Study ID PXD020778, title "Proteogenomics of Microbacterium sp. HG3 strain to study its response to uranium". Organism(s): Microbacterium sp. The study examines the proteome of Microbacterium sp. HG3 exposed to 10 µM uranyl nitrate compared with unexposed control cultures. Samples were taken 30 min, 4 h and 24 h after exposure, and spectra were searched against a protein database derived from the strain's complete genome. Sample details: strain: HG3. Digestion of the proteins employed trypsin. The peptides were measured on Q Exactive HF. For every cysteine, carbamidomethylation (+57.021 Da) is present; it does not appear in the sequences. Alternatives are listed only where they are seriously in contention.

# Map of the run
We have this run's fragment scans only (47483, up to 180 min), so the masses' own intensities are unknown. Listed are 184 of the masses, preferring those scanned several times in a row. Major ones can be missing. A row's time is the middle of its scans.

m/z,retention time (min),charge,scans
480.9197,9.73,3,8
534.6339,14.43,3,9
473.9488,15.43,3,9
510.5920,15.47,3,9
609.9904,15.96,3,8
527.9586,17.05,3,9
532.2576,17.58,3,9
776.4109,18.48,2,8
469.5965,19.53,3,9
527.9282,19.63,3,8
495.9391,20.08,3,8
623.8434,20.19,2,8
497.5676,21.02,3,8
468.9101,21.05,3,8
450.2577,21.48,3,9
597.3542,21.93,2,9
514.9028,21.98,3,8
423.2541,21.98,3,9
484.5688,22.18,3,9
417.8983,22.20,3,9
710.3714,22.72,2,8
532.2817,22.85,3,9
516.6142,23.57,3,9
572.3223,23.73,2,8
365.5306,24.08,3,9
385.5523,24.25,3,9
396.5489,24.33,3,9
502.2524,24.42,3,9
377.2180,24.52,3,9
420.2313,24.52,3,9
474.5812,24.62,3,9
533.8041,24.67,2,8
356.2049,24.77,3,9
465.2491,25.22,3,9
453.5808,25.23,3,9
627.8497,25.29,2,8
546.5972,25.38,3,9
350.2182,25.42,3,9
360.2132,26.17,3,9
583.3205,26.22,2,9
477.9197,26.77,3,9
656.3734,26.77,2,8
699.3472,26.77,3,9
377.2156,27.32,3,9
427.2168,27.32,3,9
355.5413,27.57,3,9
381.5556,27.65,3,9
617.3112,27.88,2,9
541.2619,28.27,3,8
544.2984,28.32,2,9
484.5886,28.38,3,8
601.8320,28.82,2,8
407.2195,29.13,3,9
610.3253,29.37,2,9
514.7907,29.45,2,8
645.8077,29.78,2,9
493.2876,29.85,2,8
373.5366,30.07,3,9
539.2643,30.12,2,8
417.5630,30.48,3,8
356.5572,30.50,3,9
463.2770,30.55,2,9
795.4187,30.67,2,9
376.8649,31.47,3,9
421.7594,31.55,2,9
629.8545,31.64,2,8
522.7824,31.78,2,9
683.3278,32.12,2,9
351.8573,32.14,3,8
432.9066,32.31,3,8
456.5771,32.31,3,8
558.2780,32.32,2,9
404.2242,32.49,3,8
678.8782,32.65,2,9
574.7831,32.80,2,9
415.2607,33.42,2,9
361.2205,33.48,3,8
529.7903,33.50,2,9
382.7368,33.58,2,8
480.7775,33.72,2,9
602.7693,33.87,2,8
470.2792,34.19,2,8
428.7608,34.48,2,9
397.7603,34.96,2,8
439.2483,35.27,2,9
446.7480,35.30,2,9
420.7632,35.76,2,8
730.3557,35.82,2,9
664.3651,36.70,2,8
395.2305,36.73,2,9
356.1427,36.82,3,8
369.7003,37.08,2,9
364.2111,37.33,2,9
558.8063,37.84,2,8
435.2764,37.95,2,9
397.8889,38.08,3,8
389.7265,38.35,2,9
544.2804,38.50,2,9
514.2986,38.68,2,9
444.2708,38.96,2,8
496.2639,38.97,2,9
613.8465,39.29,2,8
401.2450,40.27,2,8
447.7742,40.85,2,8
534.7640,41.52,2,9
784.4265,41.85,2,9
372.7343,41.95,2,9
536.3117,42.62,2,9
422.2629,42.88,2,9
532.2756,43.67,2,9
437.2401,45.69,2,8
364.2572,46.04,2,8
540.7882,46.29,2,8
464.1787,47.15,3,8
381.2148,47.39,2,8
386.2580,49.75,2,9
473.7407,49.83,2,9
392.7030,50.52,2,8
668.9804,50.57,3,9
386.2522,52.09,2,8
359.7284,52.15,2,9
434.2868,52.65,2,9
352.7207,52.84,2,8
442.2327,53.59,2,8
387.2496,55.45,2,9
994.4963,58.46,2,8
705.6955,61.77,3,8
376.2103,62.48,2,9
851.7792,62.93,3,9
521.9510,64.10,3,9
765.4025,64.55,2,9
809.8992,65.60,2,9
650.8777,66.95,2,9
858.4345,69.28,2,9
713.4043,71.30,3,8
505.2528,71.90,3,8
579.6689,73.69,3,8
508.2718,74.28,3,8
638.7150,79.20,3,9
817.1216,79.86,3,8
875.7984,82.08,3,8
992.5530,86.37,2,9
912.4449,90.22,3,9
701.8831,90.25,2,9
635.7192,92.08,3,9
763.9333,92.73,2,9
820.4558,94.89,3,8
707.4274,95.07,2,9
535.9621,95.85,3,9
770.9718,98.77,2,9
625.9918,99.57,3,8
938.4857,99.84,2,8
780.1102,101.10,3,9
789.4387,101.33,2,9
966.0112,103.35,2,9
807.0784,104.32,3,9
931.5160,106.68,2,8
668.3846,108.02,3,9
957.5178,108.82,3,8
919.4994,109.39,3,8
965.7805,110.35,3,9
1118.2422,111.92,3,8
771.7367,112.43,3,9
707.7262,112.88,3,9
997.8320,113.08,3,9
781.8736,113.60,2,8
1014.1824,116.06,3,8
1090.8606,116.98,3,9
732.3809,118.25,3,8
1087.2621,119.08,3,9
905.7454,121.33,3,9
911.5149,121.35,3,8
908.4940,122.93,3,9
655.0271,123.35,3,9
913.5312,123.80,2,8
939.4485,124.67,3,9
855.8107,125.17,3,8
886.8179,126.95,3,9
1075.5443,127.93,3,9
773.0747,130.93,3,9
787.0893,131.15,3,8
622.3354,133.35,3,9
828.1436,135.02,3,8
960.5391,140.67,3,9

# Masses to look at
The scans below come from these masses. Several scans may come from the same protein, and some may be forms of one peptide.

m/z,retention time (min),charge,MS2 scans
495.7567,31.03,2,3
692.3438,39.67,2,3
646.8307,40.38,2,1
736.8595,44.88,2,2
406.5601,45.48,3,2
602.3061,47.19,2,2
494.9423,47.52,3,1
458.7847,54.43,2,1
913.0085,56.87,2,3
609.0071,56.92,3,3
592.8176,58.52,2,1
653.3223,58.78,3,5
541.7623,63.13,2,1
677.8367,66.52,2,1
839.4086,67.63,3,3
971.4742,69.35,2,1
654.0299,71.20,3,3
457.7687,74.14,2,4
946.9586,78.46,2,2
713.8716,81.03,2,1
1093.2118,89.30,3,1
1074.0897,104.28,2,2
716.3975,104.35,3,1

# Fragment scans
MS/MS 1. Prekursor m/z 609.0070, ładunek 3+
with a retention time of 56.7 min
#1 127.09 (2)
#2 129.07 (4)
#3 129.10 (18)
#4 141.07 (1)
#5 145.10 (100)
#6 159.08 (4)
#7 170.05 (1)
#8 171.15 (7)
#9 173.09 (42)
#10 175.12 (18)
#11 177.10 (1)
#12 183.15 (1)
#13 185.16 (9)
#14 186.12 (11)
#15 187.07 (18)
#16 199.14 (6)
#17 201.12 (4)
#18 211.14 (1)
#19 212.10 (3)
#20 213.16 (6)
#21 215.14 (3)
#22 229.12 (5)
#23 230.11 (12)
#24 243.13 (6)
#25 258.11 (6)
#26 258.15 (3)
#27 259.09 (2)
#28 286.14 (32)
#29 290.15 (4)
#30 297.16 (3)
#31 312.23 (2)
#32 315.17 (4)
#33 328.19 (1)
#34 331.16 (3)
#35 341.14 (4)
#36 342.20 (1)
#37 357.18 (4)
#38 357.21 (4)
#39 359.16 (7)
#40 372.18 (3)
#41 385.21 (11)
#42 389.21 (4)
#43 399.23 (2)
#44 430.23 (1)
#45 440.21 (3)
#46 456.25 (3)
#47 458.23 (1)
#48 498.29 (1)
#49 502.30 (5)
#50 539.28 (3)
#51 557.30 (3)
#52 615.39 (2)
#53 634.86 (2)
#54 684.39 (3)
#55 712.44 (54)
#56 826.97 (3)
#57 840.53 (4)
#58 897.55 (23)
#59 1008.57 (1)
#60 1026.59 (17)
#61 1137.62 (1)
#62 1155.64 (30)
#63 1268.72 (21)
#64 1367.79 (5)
Peaks accounted for: 175.12 [y1 +R]; 290.15 [y2 +D]; 389.21 [y3 +V]; 502.30 [y4 +L]; 712.44 [y6 +PL]; 840.53 [y7 +K]; 897.55 [y8 +G]; 1026.59 [y9 +E]; 1155.64 [y10 +E]; 1268.72 [y11 +I]; 634.86 [y11^2]; 1367.79 [y12 +V]; 684.39 [y12^2]; 826.97 [y15^2 +GEV]; 173.09 [b2 +TA]; 230.11 [b3 +G]; 359.16 [b4 +E]; 458.23 [b5 +V]; 557.30 [b6 +V]; 1137.62 [y10-H2O]; 212.10 [b3-H2O]; 341.14 [b4-H2O]; 440.21 [b5-H2O]; 539.28 [b6-H2O]; 145.10 [a2]; 331.16 [a4]; 430.23 [a5]; 129.07 [internal AG]; 159.08 [internal GE-CO]; 171.15 [internal VV-CO]; 183.15 [internal PL-CO]; 185.16 [internal VI-CO]; 186.12 [internal GK]; 187.07 [internal GE]; 199.14 [internal VV]; 201.12 [internal EV-CO]; 211.14 [internal PL]; 213.16 [internal VI]; 215.14 [internal IE-CO]; 229.12 [internal EV]; 243.13 [internal IE]; 258.11 [internal AGE]; 259.09 [internal EE]; 286.14 [internal GEV]; 297.16 [internal EGK-H2O]; 312.23 [internal VVI]; 315.17 [internal EGK]; 328.19 [internal EVV]; 342.20 [internal VIE]; 357.18 [internal AGEV]; 385.21 [internal GEVV]
Best hit: TAGEVVIEEGKPLLVDR
Estimated probability: 0.99
Close rivals: -
Source protein: Carbamoyl phosphate synthase large chain (carB, A0AAJ5VEA5, Microbacterium maritypicum)

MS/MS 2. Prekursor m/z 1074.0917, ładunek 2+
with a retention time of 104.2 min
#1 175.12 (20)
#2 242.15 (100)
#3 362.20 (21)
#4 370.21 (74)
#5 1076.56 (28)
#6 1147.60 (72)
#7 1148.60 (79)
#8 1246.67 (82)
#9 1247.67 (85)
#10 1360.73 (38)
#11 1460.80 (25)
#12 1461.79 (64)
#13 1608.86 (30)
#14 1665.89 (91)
Peaks accounted for: 175.12 [y1 +R]; 1076.56 [y10]; 1147.60 [y11 +A]; 1246.67 [y12 +V]; 1460.80 [y14 +TI]; 242.15 [b2 +LQ]; 370.21 [b3 +Q]; 1148.60 [y11 isotope]; 1247.67 [y12 isotope]
Best hit: LQQLGFTIVATEGTAEILSR
Estimated probability: 0.90
Close rivals: -
Source protein: Carbamoyl phosphate synthase large chain (carB, A0AAJ5VEA5, Microbacterium maritypicum)

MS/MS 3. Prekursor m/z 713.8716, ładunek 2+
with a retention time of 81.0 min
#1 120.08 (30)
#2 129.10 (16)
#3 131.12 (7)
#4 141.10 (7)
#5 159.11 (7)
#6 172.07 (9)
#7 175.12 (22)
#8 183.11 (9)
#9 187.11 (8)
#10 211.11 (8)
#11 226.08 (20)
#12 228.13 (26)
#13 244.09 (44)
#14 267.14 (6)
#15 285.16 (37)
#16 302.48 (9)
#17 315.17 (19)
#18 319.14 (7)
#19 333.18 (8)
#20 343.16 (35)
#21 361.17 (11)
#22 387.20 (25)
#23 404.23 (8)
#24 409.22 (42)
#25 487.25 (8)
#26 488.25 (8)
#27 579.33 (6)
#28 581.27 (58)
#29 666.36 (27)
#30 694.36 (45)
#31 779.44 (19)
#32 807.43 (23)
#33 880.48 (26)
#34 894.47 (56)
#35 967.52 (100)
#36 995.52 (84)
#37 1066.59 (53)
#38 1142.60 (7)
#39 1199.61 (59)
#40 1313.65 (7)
Peaks accounted for: 175.12 [y1 +R]; 409.22 [y3 +AY]; 581.27 [y5 +GD]; 694.36 [y6 +I]; 807.43 [y7 +L]; 404.23 [y7^2]; 894.47 [y8 +S]; 995.52 [y9 +T]; 1142.60 [y10 +F]; 1199.61 [y11 +G]; 1313.65 [y12 +N]; 228.13 [b2 +IN]; 285.16 [b3 +G]; 211.11 [b2-NH3]; 267.14 [b3-H2O]; 172.07 [internal NG]; 244.09 [internal GDA]; 319.14 [internal NGF]; 120.08 [immonium F]
Best hit: INGFTSLIGDAYR
Estimated probability: 0.99
Close rivals: -

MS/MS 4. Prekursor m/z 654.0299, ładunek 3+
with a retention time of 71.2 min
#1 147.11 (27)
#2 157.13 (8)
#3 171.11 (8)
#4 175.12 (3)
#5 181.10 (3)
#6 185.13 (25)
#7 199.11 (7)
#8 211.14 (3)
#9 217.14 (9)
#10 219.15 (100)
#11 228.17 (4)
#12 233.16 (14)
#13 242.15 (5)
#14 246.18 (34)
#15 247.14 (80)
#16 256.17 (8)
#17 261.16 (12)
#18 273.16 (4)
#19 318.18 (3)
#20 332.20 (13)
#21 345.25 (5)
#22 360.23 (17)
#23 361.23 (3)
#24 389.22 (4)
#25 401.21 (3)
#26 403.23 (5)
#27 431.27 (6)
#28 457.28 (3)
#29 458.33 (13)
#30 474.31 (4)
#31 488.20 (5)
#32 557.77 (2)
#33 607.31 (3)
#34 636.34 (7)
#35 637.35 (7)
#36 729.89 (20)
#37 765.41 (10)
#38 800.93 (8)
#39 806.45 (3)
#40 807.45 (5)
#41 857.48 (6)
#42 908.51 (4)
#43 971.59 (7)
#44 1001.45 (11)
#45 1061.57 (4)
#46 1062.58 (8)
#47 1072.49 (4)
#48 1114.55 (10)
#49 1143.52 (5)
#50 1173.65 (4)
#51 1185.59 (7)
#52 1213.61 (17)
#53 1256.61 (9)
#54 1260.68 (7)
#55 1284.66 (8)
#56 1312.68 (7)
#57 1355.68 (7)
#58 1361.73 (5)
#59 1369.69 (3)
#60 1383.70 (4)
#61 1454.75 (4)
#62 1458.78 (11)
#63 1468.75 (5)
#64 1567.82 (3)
Peaks accounted for: 147.11 [y1 +K]; 246.18 [y2 +V]; 345.25 [y3 +V]; 458.33 [y4 +L]; 971.59 [y8]; 1173.65 [y10 +SD]; 1260.68 [y11 +S]; 1361.73 [y12 +T]; 1458.78 [y13 +P]; 729.89 [y13^2]; 765.41 [y14^2 +A]; 800.93 [y15^2 +A]; 857.48 [y16^2 +L]; 247.14 [b2 +VF]; 360.23 [b3 +L]; 431.27 [b4 +A]; 228.17 [y2-H2O]; 219.15 [a2]; 157.13 [internal LA-CO]; 171.11 [internal PT-CO]; 181.10 [internal PT-H2O]; 185.13 [internal LA]; 199.11 [internal PT]; 233.16 [internal FL-CO]; 256.17 [internal LAA]; 261.16 [internal FL]; 332.20 [internal FLA]; 488.20 [internal PTSSD]
Best hit: VFLAAPTSSDERLDLVVK
Estimated probability: 0.99
Close rivals: -
Source protein: Tryptophan synthase alpha chain (trpA, A0AAJ5VEB7, Microbacterium maritypicum)

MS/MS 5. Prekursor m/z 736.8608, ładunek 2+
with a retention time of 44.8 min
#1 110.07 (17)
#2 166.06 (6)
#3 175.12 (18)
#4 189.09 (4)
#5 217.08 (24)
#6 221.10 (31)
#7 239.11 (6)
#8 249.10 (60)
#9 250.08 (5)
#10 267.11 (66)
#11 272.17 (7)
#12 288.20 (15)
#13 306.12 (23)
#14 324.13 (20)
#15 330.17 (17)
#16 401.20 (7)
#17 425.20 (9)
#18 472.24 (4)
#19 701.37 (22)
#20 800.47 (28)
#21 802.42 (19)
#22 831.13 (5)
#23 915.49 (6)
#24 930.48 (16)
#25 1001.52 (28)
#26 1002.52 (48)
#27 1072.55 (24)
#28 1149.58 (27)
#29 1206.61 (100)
Peaks accounted for: 175.12 [y1 +R]; 288.20 [y2 +I]; 800.47 [y7]; 915.49 [y8 +D]; 1002.52 [y9 +S]; 1149.58 [y10 +F]; 1206.61 [y11 +G]; 267.11 [b2 +EH]; 324.13 [b3 +G]; 249.10 [b2-H2O]; 306.12 [b3-H2O]; 239.11 [a2]; 110.07 [immonium H]
Best hit: EHGFSDAQIAEIR
Estimated probability: 0.25
Close rivals: EHGFSDAQLAELR (0.25); EHGFSDAQIAELR (0.25); EHGFSDAQLAEIR (0.25)
The sequence fits with Ile and with Leu.
Source protein: Carbamoyl phosphate synthase large chain (carB, A0AAJ5VEA5, Microbacterium maritypicum)

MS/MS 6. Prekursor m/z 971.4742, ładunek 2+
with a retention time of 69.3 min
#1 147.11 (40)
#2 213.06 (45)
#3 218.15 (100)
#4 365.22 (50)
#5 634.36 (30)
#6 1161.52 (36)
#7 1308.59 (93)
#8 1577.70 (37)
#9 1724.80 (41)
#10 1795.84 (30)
Peaks accounted for: 147.11 [y1 +K]; 218.15 [y2 +A]; 365.22 [y3 +F]; 634.36 [y6 +PTA]; 1161.52 [b11]; 1308.59 [b12 +F]; 1577.70 [b15 +PTA]; 1724.80 [b16 +F]; 1795.84 [b17 +A]
Best hit: STGEVMGIDRDFPTAFAK
Estimated probability: 0.45
Close rivals: STGEVMGLDRDFPTAFAK (0.45)
The sequence fits with Ile and with Leu.
Source protein: Carbamoyl phosphate synthase large chain (carB, A0AAJ5VEA5, Microbacterium maritypicum)

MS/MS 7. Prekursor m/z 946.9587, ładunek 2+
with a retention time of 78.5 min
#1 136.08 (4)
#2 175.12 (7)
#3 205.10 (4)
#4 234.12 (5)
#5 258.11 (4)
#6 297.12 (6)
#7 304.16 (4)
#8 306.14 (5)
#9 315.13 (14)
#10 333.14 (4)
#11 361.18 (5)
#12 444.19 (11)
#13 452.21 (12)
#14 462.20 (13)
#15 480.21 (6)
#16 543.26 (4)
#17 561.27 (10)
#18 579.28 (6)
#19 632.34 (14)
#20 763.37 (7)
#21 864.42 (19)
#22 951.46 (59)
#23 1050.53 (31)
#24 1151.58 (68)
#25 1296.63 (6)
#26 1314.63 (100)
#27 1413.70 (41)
Peaks accounted for: 175.12 [y1 +R]; 304.16 [y2 +E]; 361.18 [y3 +G]; 632.34 [y6 +GIT]; 864.42 [y8 +TM]; 951.46 [y9 +S]; 1050.53 [y10 +V]; 1151.58 [y11 +T]; 1314.63 [y12 +Y]; 1413.70 [y13 +V]; 333.14 [b4]; 480.21 [b5 +F]; 579.28 [b6 +V]; 1296.63 [y12-H2O]; 258.11 [b3-H2O]; 315.13 [b4-H2O]; 462.20 [b5-H2O]; 561.27 [b6-H2O]; 452.21 [a5]; 205.10 [internal GF]; 306.14 [internal TGF]; 136.08 [immonium Y]
Best hit: SSTGFVYTVSTMGITGER
Estimated probability: 0.99
Close rivals: -
Source protein: Tryptophan synthase alpha chain (trpA, A0AAJ5VEB7, Microbacterium maritypicum)

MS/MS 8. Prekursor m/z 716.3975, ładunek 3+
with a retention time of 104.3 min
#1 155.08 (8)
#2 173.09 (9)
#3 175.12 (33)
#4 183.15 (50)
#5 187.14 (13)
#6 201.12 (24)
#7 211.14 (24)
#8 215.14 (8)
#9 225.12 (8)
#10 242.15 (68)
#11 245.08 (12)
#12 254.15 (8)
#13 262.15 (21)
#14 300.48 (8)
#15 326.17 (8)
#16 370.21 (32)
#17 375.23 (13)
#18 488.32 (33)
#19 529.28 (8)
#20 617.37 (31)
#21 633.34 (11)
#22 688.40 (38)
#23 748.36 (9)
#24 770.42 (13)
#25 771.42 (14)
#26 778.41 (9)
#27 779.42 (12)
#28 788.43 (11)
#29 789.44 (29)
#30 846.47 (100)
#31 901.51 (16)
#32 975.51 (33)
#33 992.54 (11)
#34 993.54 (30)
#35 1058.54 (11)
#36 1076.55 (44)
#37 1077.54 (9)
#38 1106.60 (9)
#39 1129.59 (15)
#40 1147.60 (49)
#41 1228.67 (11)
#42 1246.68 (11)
The same neutral mass as scan 2, in a different charge state and at about the same time. The peaks in common include scan 2's b2, b3, y1, y10, y11 and y12.
Peaks accounted for: 175.12 [y1 +R]; 262.15 [y2 +S]; 375.23 [y3 +L]; 488.32 [y4 +I]; 617.37 [y5 +E]; 688.40 [y6 +A]; 789.44 [y7 +T]; 846.47 [y8 +G]; 975.51 [y9 +E]; 1076.55 [y10 +T]; 1147.60 [y11 +A]; 1246.68 [y12 +V]; 242.15 [b2 +LQ]; 370.21 [b3 +Q]; 788.43 [b7]; 901.51 [b8 +I]; 1058.54 [y10-H2O]; 1129.59 [y11-H2O]; 1228.67 [y12-H2O]; 225.12 [b2-NH3]; 770.42 [b7-H2O]; 771.42 [b7-NH3]; 155.08 [internal AT-H2O]; 173.09 [internal AT]; 187.14 [internal TI-CO]; 201.12 [internal LS]; 215.14 [internal TI]
Best hit: LQQLGFTIVATEGTAEILSR
Estimated probability: 0.99
Close rivals: -
Source protein: Carbamoyl phosphate synthase large chain (carB, A0AAJ5VEA5, Microbacterium maritypicum)

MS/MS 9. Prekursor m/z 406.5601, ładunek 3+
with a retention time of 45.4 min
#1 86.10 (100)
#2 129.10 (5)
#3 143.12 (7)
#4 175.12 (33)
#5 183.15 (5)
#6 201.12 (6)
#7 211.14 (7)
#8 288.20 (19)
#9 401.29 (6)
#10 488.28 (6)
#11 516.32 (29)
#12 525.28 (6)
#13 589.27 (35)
Peaks accounted for: 175.12 [y1 +R]; 288.20 [y2 +I]; 401.29 [y3 +I]; 516.32 [y4 +D]; 589.27 [b5]; 525.28 [b5-CH4SO]; 86.10 [immonium L/I]
Best hit: M(ox)RDIGIDIIR
Estimated probability: 0.99
Close rivals: -
Source protein: Carbamoyl phosphate synthase large chain (carB, A0AAJ5VEA5, Microbacterium maritypicum)

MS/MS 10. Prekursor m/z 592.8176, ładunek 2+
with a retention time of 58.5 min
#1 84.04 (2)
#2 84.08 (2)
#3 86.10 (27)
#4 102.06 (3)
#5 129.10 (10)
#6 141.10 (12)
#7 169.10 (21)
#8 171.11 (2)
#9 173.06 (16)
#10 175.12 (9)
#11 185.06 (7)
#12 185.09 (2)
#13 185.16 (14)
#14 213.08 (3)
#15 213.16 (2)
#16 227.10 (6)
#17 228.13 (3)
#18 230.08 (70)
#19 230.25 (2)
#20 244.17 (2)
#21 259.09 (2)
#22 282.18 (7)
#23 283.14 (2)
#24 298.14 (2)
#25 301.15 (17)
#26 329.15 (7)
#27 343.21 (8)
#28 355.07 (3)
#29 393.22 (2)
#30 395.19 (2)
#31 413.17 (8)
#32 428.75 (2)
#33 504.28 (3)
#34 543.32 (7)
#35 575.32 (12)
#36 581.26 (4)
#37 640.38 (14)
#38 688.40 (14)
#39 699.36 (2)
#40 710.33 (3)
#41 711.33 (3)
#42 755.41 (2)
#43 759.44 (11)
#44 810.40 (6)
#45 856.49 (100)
Peaks accounted for: 175.12 [y1 +R]; 504.28 [y4 +EVT]; 575.32 [y5 +A]; 688.40 [y6 +L]; 759.44 [y7 +A]; 856.49 [y8 +P]; 428.75 [y8^2]; 173.06 [b2 +DG]; 230.08 [b3 +G]; 329.15 [b4 +V]; 810.40 [b9]; 301.15 [a4]; 141.10 [internal PA-CO]; 169.10 [internal PA]; 282.18 [internal PAL]; 84.04 [immonium E-H2O]; 86.10 [immonium L/I]; 102.06 [immonium E]
Best hit: DGGVPALAEVTR
Estimated probability: 0.99
Close rivals: -
Source protein: Tryptophan synthase alpha chain (trpA, A0AAJ5VEB7, Microbacterium maritypicum)

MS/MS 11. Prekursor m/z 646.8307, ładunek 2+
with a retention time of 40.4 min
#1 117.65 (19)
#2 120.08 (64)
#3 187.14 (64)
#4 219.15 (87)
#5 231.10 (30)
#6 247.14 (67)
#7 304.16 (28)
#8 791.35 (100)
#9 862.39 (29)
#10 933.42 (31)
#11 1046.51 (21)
Against scan 4, this peptide measures about 667.42 Da lighter. Recurring here: that scan's b2. Moved by the same mass: scan 4's y8 to 304.16 (y2 here), y13 to 791.35 (y7 here).
Peaks accounted for: 304.16 [y2 +ER]; 791.35 [y7]; 862.39 [y8 +A]; 933.42 [y9 +A]; 1046.51 [y10 +L]; 247.14 [b2 +VF]; 219.15 [a2]; 120.08 [immonium F]
Best hit: VFLAAPTSSDER
Estimated probability: 0.90
Close rivals: -
Source protein: Tryptophan synthase alpha chain (trpA, A0AAJ5VEB7, Microbacterium maritypicum)

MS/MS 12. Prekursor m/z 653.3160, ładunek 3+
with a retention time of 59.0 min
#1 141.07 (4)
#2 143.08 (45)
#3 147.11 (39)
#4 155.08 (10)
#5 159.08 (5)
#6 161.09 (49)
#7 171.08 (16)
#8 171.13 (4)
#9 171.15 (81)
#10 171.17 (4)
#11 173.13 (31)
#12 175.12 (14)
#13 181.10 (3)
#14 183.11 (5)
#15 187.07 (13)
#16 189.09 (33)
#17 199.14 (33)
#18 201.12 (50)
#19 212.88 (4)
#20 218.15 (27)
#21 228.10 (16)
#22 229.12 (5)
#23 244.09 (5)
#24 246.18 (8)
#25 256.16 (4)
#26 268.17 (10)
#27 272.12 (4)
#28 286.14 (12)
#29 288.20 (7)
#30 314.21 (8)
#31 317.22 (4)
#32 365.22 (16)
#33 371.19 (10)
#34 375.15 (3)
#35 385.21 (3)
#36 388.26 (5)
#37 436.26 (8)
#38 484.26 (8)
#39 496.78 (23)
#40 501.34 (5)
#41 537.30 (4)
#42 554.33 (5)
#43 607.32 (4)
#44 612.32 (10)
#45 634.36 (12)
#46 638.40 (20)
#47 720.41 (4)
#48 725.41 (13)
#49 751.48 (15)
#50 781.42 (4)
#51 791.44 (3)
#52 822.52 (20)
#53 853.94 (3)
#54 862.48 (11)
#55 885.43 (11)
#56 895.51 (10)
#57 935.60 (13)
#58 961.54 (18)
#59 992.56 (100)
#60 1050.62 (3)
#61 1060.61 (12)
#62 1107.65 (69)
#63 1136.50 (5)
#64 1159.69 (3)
Peaks accounted for: 147.11 [y1 +K]; 218.15 [y2 +A]; 365.22 [y3 +F]; 183.11 [y3^2]; 436.26 [y4 +A]; 537.30 [y5 +T]; 634.36 [y6 +P]; 781.42 [y7 +F]; 885.43 [y16^2]; 189.09 [b2 +ST]; 375.15 [b4 +GE]; 201.12 [y2-NH3]; 171.08 [b2-H2O]; 228.10 [b3-H2O]; 161.09 [a2]; 286.14 [internal GEV]
Best hit: STGEVM(ox)GIDRDFPTAFAK
Estimated probability: 0.50
Close rivals: STGEVM(ox)GLDRDFPTAFAK (0.50)
The sequence fits with Ile and with Leu.
Source protein: Carbamoyl phosphate synthase large chain (carB, A0AAJ5VEA5, Microbacterium maritypicum)

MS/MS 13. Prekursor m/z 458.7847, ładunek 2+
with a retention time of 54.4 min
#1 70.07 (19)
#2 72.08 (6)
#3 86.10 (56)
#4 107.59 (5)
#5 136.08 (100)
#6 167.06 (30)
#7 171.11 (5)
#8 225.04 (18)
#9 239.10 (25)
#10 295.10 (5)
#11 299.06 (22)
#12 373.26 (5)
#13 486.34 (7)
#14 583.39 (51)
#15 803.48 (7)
Peaks accounted for: 373.26 [y3 +VVR]; 486.34 [y4 +L]; 583.39 [y5 +P]; 803.48 [y7 +GY]; 171.11 [b2 +LG]; 70.07 [immonium P]; 72.08 [immonium V]; 86.10 [immonium L/I]; 136.08 [immonium Y]
Best hit: LGYPLVVR
Estimated probability: 0.99
Close rivals: -
Source protein: a variant or close relative of Carbamoyl phosphate synthase large chain (carB, A0AAJ5VEA5, Microbacterium maritypicum)

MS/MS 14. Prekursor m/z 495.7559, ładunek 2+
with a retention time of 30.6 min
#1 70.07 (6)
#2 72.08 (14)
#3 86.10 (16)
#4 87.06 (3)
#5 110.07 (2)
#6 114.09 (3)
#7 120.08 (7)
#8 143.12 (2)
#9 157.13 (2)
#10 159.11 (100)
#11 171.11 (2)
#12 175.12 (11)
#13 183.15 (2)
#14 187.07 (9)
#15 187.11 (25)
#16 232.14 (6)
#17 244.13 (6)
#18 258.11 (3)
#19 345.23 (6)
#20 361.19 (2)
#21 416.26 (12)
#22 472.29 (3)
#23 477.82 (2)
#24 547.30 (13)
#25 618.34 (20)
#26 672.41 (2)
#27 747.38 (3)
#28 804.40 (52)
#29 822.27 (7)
Peaks accounted for: 175.12 [y1 +R]; 232.14 [y2 +G]; 345.23 [y3 +I]; 416.26 [y4 +A]; 547.30 [y5 +M]; 618.34 [y6 +A]; 747.38 [y7 +E]; 804.40 [y8 +G]; 187.11 [b2 +SV]; 244.13 [b3 +G]; 159.11 [a2]; 143.12 [internal IG-CO]; 171.11 [internal IG]; 187.07 [internal GE]; 258.11 [internal GEA]; 72.08 [immonium V]; 86.10 [immonium L/I]
Best hit: SVGEAMAIGR
Estimated probability: 0.99
Close rivals: -
Source protein: Carbamoyl phosphate synthase large chain (carB, A0AAJ5VEA5, Microbacterium maritypicum)

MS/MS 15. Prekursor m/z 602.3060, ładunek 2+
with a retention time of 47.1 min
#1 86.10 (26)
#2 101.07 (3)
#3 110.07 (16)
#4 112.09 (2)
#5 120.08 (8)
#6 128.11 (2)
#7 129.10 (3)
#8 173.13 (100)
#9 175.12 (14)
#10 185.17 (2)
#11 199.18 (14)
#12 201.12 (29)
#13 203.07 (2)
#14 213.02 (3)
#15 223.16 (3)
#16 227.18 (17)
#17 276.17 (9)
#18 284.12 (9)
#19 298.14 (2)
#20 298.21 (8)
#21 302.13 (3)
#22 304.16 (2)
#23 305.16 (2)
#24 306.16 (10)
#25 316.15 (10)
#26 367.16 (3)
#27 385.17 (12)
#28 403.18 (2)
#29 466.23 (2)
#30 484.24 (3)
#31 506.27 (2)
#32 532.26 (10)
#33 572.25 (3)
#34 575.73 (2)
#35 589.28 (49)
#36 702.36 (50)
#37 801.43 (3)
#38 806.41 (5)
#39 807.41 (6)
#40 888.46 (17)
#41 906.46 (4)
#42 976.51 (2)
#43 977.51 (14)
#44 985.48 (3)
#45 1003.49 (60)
Peaks accounted for: 175.12 [y1 +R]; 306.16 [y2 +M]; 532.26 [y4 +PE]; 589.28 [y5 +G]; 702.36 [y6 +L]; 801.43 [y7 +V]; 888.46 [y8 +S]; 1003.49 [y9 +D]; 201.12 [b2 +TV]; 316.15 [b3 +D]; 403.18 [b4 +S]; 572.25 [y5-NH3]; 985.48 [y9-H2O]; 298.14 [b3-H2O]; 385.17 [b4-H2O]; 484.24 [b5-H2O]; 173.13 [a2]; 203.07 [internal DS]; 284.12 [internal GPE]; 302.13 [internal VDS]; 86.10 [immonium L/I]; 112.09 [immonium R-NH3]
Best hit: TVDSVLGPEMR
Estimated probability: 0.99
Close rivals: -
Source protein: Carbamoyl phosphate synthase large chain (carB, A0AAJ5VEA5, Microbacterium maritypicum)

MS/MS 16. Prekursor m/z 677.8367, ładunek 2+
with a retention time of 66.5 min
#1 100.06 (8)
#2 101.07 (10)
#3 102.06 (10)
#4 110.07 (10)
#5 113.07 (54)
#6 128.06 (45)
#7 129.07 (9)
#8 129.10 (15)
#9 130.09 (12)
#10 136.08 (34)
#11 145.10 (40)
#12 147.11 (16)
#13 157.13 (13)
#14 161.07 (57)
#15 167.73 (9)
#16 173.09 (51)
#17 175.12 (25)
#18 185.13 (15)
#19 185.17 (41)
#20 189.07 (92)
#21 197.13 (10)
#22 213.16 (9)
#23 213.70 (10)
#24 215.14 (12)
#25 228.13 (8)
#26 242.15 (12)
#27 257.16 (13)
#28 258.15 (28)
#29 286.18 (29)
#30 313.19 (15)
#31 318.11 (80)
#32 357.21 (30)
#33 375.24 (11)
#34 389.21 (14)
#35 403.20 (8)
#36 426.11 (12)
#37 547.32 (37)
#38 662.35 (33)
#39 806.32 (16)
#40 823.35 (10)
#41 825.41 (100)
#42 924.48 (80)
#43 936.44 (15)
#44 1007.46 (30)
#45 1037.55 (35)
Peaks accounted for: 175.12 [y1 +R]; 375.24 [y3 +SL]; 547.32 [y5 +TA]; 662.35 [y6 +D]; 825.41 [y7 +Y]; 924.48 [y8 +V]; 1037.55 [y9 +I]; 189.07 [b2 +GM]; 318.11 [b3 +E]; 161.07 [a2]; 145.10 [internal TA-CO]; 173.09 [internal TA]; 185.17 [internal IV-CO]; 213.16 [internal IV]; 102.06 [immonium E]; 136.08 [immonium Y]
Best hit: GMEIVYDTASLR
Estimated probability: 0.99
Close rivals: -
Source protein: Carbamoyl phosphate synthase large chain (carB, A0AAJ5VEA5, Microbacterium maritypicum)

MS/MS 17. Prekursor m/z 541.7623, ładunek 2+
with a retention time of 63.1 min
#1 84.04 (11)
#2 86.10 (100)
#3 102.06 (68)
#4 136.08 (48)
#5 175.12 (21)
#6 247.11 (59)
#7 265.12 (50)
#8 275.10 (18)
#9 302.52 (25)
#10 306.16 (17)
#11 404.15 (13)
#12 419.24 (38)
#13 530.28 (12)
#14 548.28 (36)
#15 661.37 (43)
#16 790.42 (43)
Peaks accounted for: 175.12 [y1 +R]; 306.16 [y2 +M]; 419.24 [y3 +L]; 548.28 [y4 +E]; 661.37 [y5 +L]; 790.42 [y6 +E]; 530.28 [y4-H2O]; 275.10 [b2-H2O]; 404.15 [b3-H2O]; 102.06 [a1]; 265.12 [a2]; 84.04 [immonium E-H2O]; 86.10 [immonium L/I]; 136.08 [immonium Y]
Best hit: EYELELMR
Estimated probability: 0.99
Close rivals: -
Source protein: Carbamoyl phosphate synthase large chain (carB, A0AAJ5VEA5, Microbacterium maritypicum)

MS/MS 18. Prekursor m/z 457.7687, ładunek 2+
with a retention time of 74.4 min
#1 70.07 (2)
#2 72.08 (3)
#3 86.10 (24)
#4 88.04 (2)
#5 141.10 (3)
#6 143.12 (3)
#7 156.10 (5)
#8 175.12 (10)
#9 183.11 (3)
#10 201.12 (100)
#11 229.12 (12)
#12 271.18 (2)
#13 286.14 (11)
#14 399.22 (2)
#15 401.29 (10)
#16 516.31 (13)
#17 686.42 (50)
Relative to scan 9, the neutral mass is about 303.14 Da lighter. Recurring here: scan 9's y1, y3 and y4. Shifted by that mass: that scan's b5 to 286.14 (b3 here).
Peaks accounted for: 175.12 [y1 +R]; 401.29 [y3 +II]; 516.31 [y4 +D]; 686.42 [y6 +GI]; 229.12 [b2 +DI]; 286.14 [b3 +G]; 399.22 [b4 +I]; 271.18 [y2-NH3]; 88.04 [a1]; 201.12 [a2]; 86.10 [immonium L/I]
Best hit: DIGIDIIR
Estimated probability: 0.98
Close rivals: -
Source protein: Carbamoyl phosphate synthase large chain (carB, A0AAJ5VEA5, Microbacterium maritypicum)

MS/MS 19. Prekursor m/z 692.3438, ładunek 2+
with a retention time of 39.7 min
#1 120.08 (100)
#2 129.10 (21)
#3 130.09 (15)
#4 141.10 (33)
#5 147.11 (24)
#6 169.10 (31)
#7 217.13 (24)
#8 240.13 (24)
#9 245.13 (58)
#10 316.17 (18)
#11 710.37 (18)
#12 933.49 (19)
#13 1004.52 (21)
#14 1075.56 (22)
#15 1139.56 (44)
Peaks accounted for: 147.11 [y1 +K]; 710.37 [y6]; 1139.56 [y11]; 245.13 [b2 +FP]; 316.17 [b3 +A]; 129.10 [y1-H2O]; 130.09 [y1-NH3]; 933.49 [y9-CH4SO]; 1075.56 [y11-CH4SO]; 217.13 [a2]; 141.10 [internal PA-CO]; 169.10 [internal PA]; 240.13 [internal PAA]; 120.08 [immonium F]
Best hit: FPAADATLTTTM(ox)K
Estimated probability: 0.90
Close rivals: -
Source protein: Carbamoyl phosphate synthase large chain (carB, A0AAJ5VEA5, Microbacterium maritypicum)

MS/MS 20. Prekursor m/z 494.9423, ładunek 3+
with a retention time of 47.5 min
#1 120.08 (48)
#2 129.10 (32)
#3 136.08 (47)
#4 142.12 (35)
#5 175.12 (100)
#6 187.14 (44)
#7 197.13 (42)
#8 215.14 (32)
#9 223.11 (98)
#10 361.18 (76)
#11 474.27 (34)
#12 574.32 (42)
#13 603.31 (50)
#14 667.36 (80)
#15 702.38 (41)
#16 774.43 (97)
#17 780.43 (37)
Peaks accounted for: 175.12 [y1 +R]; 361.18 [y3 +GE]; 474.27 [y4 +L]; 603.31 [y5 +E]; 702.38 [y6 +V]; 667.36 [b7]; 780.43 [b8 +L]
Best hit: RPEAAAALVELGER selected as M+1
Estimated probability: 0.90
Close rivals: -

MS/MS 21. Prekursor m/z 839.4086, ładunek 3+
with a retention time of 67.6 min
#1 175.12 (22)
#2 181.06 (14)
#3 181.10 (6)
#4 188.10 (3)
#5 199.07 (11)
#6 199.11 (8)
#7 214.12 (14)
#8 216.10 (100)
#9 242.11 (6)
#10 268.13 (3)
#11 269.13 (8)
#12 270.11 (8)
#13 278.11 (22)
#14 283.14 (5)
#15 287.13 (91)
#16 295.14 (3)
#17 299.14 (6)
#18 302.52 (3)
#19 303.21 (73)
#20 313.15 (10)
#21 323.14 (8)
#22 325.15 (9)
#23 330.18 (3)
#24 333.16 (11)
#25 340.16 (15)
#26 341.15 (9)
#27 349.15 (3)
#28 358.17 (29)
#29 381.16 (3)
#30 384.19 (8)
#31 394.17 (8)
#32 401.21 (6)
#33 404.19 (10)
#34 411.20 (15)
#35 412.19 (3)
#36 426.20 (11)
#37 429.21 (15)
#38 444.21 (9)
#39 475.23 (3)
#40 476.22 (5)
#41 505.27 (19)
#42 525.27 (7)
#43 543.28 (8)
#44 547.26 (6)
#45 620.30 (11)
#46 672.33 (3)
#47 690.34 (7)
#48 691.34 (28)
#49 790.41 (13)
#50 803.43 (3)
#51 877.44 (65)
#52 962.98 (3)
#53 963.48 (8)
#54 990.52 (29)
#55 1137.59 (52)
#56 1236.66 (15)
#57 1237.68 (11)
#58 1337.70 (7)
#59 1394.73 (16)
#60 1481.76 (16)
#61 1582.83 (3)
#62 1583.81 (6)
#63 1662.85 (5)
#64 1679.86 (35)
Peaks accounted for: 175.12 [y1 +R]; 303.21 [y2 +K]; 505.27 [y4 +SD]; 620.30 [y5 +D]; 691.34 [y6 +A]; 790.41 [y7 +V]; 877.44 [y8 +S]; 990.52 [y9 +I]; 1137.59 [y10 +F]; 1236.66 [y11 +V]; 1337.70 [y12 +T]; 1394.73 [y13 +G]; 1481.76 [y14 +S]; 1679.86 [y16 +PT]; 962.98 [y19^2 +GGM]; 216.10 [b2 +SQ]; 287.13 [b3 +A]; 358.17 [b4 +A]; 429.21 [b5 +A]; 401.21 [y3-NH3]; 1662.85 [y16-NH3]; 199.07 [b2-NH3]; 269.13 [b3-H2O]; 270.11 [b3-NH3]; 340.16 [b4-H2O]; 341.15 [b4-NH3]; 411.20 [b5-H2O]; 412.19 [b5-NH3]; 188.10 [a2]; 181.10 [internal PT-H2O]; 199.11 [internal PT]; 214.12 [internal AAA]; 278.11 [internal YGG]; 444.21 [internal PTSGT]; 543.28 [internal PTSGTV]
Best hit: SQAAAYGGMPTSGTVFISVADSDKR
Estimated probability: 0.99
Close rivals: -
Source protein: Carbamoyl phosphate synthase large chain (carB, A0AAJ5VEA5, Microbacterium maritypicum)

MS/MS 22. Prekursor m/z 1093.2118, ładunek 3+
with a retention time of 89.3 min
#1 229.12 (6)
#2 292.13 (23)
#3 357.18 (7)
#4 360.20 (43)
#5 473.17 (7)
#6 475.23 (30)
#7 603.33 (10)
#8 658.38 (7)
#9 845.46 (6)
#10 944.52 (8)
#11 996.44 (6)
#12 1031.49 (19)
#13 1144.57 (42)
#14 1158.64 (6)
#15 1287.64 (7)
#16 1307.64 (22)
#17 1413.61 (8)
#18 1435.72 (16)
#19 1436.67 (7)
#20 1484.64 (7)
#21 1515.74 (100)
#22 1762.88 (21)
Peaks accounted for: 360.20 [y3 +GQR]; 475.23 [y4 +N(deam)]; 603.33 [y5 +K]; 845.46 [y7 +EI]; 944.52 [y8 +V]; 1287.64 [y11 +EDV]; 1515.74 [y13 +PM]; 658.38 [b6]; 1031.49 [b9 +EDE]; 1144.57 [b10 +I]; 1307.64 [b11 +Y]; 1435.72 [b12 +Q]; 1762.88 [b15 +VEV]; 229.12 [internal EV]; 292.13 [internal YQ]; 357.18 [internal QVE]; 473.17 [internal PMED]
Best hit: KSTLEVEDEIYQVEVPMEDVVEIKN(deam)GQR
Estimated probability: 0.90
Close rivals: -

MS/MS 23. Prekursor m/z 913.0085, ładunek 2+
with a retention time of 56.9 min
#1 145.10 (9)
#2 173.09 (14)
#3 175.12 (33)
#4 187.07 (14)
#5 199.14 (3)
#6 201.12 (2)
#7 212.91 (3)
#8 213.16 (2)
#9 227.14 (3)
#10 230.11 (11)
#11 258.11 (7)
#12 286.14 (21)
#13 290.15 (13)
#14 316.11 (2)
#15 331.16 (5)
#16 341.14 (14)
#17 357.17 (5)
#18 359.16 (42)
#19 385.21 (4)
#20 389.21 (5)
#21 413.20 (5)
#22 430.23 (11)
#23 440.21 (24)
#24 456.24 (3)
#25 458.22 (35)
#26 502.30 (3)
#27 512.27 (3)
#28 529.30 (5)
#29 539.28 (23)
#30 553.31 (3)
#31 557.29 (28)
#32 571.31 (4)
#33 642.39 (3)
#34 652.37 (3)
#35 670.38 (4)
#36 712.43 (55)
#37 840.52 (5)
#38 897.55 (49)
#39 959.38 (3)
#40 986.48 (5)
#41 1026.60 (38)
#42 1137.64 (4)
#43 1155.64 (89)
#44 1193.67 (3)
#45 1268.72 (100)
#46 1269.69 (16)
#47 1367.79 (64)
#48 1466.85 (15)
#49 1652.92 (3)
The same neutral mass as scan 1, in a different charge state and at about the same time. The peaks in common include scan 1's y4, y6, y7, y8, y9, y10, y11 and y12.
Peaks accounted for: 175.12 [y1 +R]; 290.15 [y2 +D]; 389.21 [y3 +V]; 502.30 [y4 +L]; 712.43 [y6 +PL]; 840.52 [y7 +K]; 897.55 [y8 +G]; 1026.60 [y9 +E]; 1155.64 [y10 +E]; 1268.72 [y11 +I]; 1367.79 [y12 +V]; 1466.85 [y13 +V]; 1652.92 [y15 +GE]; 173.09 [b2 +TA]; 230.11 [b3 +G]; 359.16 [b4 +E]; 458.22 [b5 +V]; 557.29 [b6 +V]; 670.38 [b7 +I]; 341.14 [b4-H2O]; 440.21 [b5-H2O]; 539.28 [b6-H2O]; 652.37 [b7-H2O]; 145.10 [a2]; 331.16 [a4]; 430.23 [a5]; 529.30 [a6]; 187.07 [internal GE]; 199.14 [internal VV]; 213.16 [internal VI]; 258.11 [internal AGE]; 286.14 [internal GEV]; 316.11 [internal EEG]; 357.17 [internal AGEV]; 385.21 [internal GEVV]
Best hit: TAGEVVIEEGKPLLVDR
Estimated probability: 0.99
Close rivals: -
Source protein: Carbamoyl phosphate synthase large chain (carB, A0AAJ5VEA5, Microbacterium maritypicum)

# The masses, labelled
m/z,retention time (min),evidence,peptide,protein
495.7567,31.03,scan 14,SVGEAMAIGR,carB
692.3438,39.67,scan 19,FPAADATLTTTM(ox)K,carB
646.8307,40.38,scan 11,VFLAAPTSSDER,trpA
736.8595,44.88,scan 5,EHGFSDAQIAEIR (I or L uncertain),carB
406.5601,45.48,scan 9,M(ox)RDIGIDIIR,carB
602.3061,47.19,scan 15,TVDSVLGPEMR,carB
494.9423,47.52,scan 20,RPEAAAALVELGER selected as M+1,-
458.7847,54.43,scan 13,LGYPLVVR,a variant or close relative of carB
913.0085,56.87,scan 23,TAGEVVIEEGKPLLVDR,carB
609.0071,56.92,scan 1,TAGEVVIEEGKPLLVDR,carB
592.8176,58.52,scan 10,DGGVPALAEVTR,trpA
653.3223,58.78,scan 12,STGEVM(ox)GIDRDFPTAFAK (I or L uncertain),carB
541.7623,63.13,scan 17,EYELELMR,carB
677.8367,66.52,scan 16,GMEIVYDTASLR,carB
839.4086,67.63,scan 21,SQAAAYGGMPTSGTVFISVADSDKR,carB
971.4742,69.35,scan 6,STGEVMGIDRDFPTAFAK (I or L uncertain),carB
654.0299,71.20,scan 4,VFLAAPTSSDERLDLVVK,trpA
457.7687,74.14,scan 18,DIGIDIIR,carB
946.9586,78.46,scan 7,SSTGFVYTVSTMGITGER,trpA
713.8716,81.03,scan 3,INGFTSLIGDAYR,-
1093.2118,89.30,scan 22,KSTLEVEDEIYQVEVPMEDVVEIKN(deam)GQR,-
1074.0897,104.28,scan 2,LQQLGFTIVATEGTAEILSR,carB
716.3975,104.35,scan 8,LQQLGFTIVATEGTAEILSR,carB

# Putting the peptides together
- Scans 1, 2, 5, 6, 8, 9, 12, 13, 14, 15, 16, 17, 18, 19, 21 and 23: 13 peptides of Carbamoyl phosphate synthase large chain (carB, A0AAJ5VEA5, Microbacterium maritypicum) or of its close relatives.
- Scans 4, 7, 10 and 11: 4 peptides of Tryptophan synthase alpha chain (trpA, A0AAJ5VEB7, Microbacterium maritypicum). These scans cover residues 150-185 and 241-252 of its 267 residues.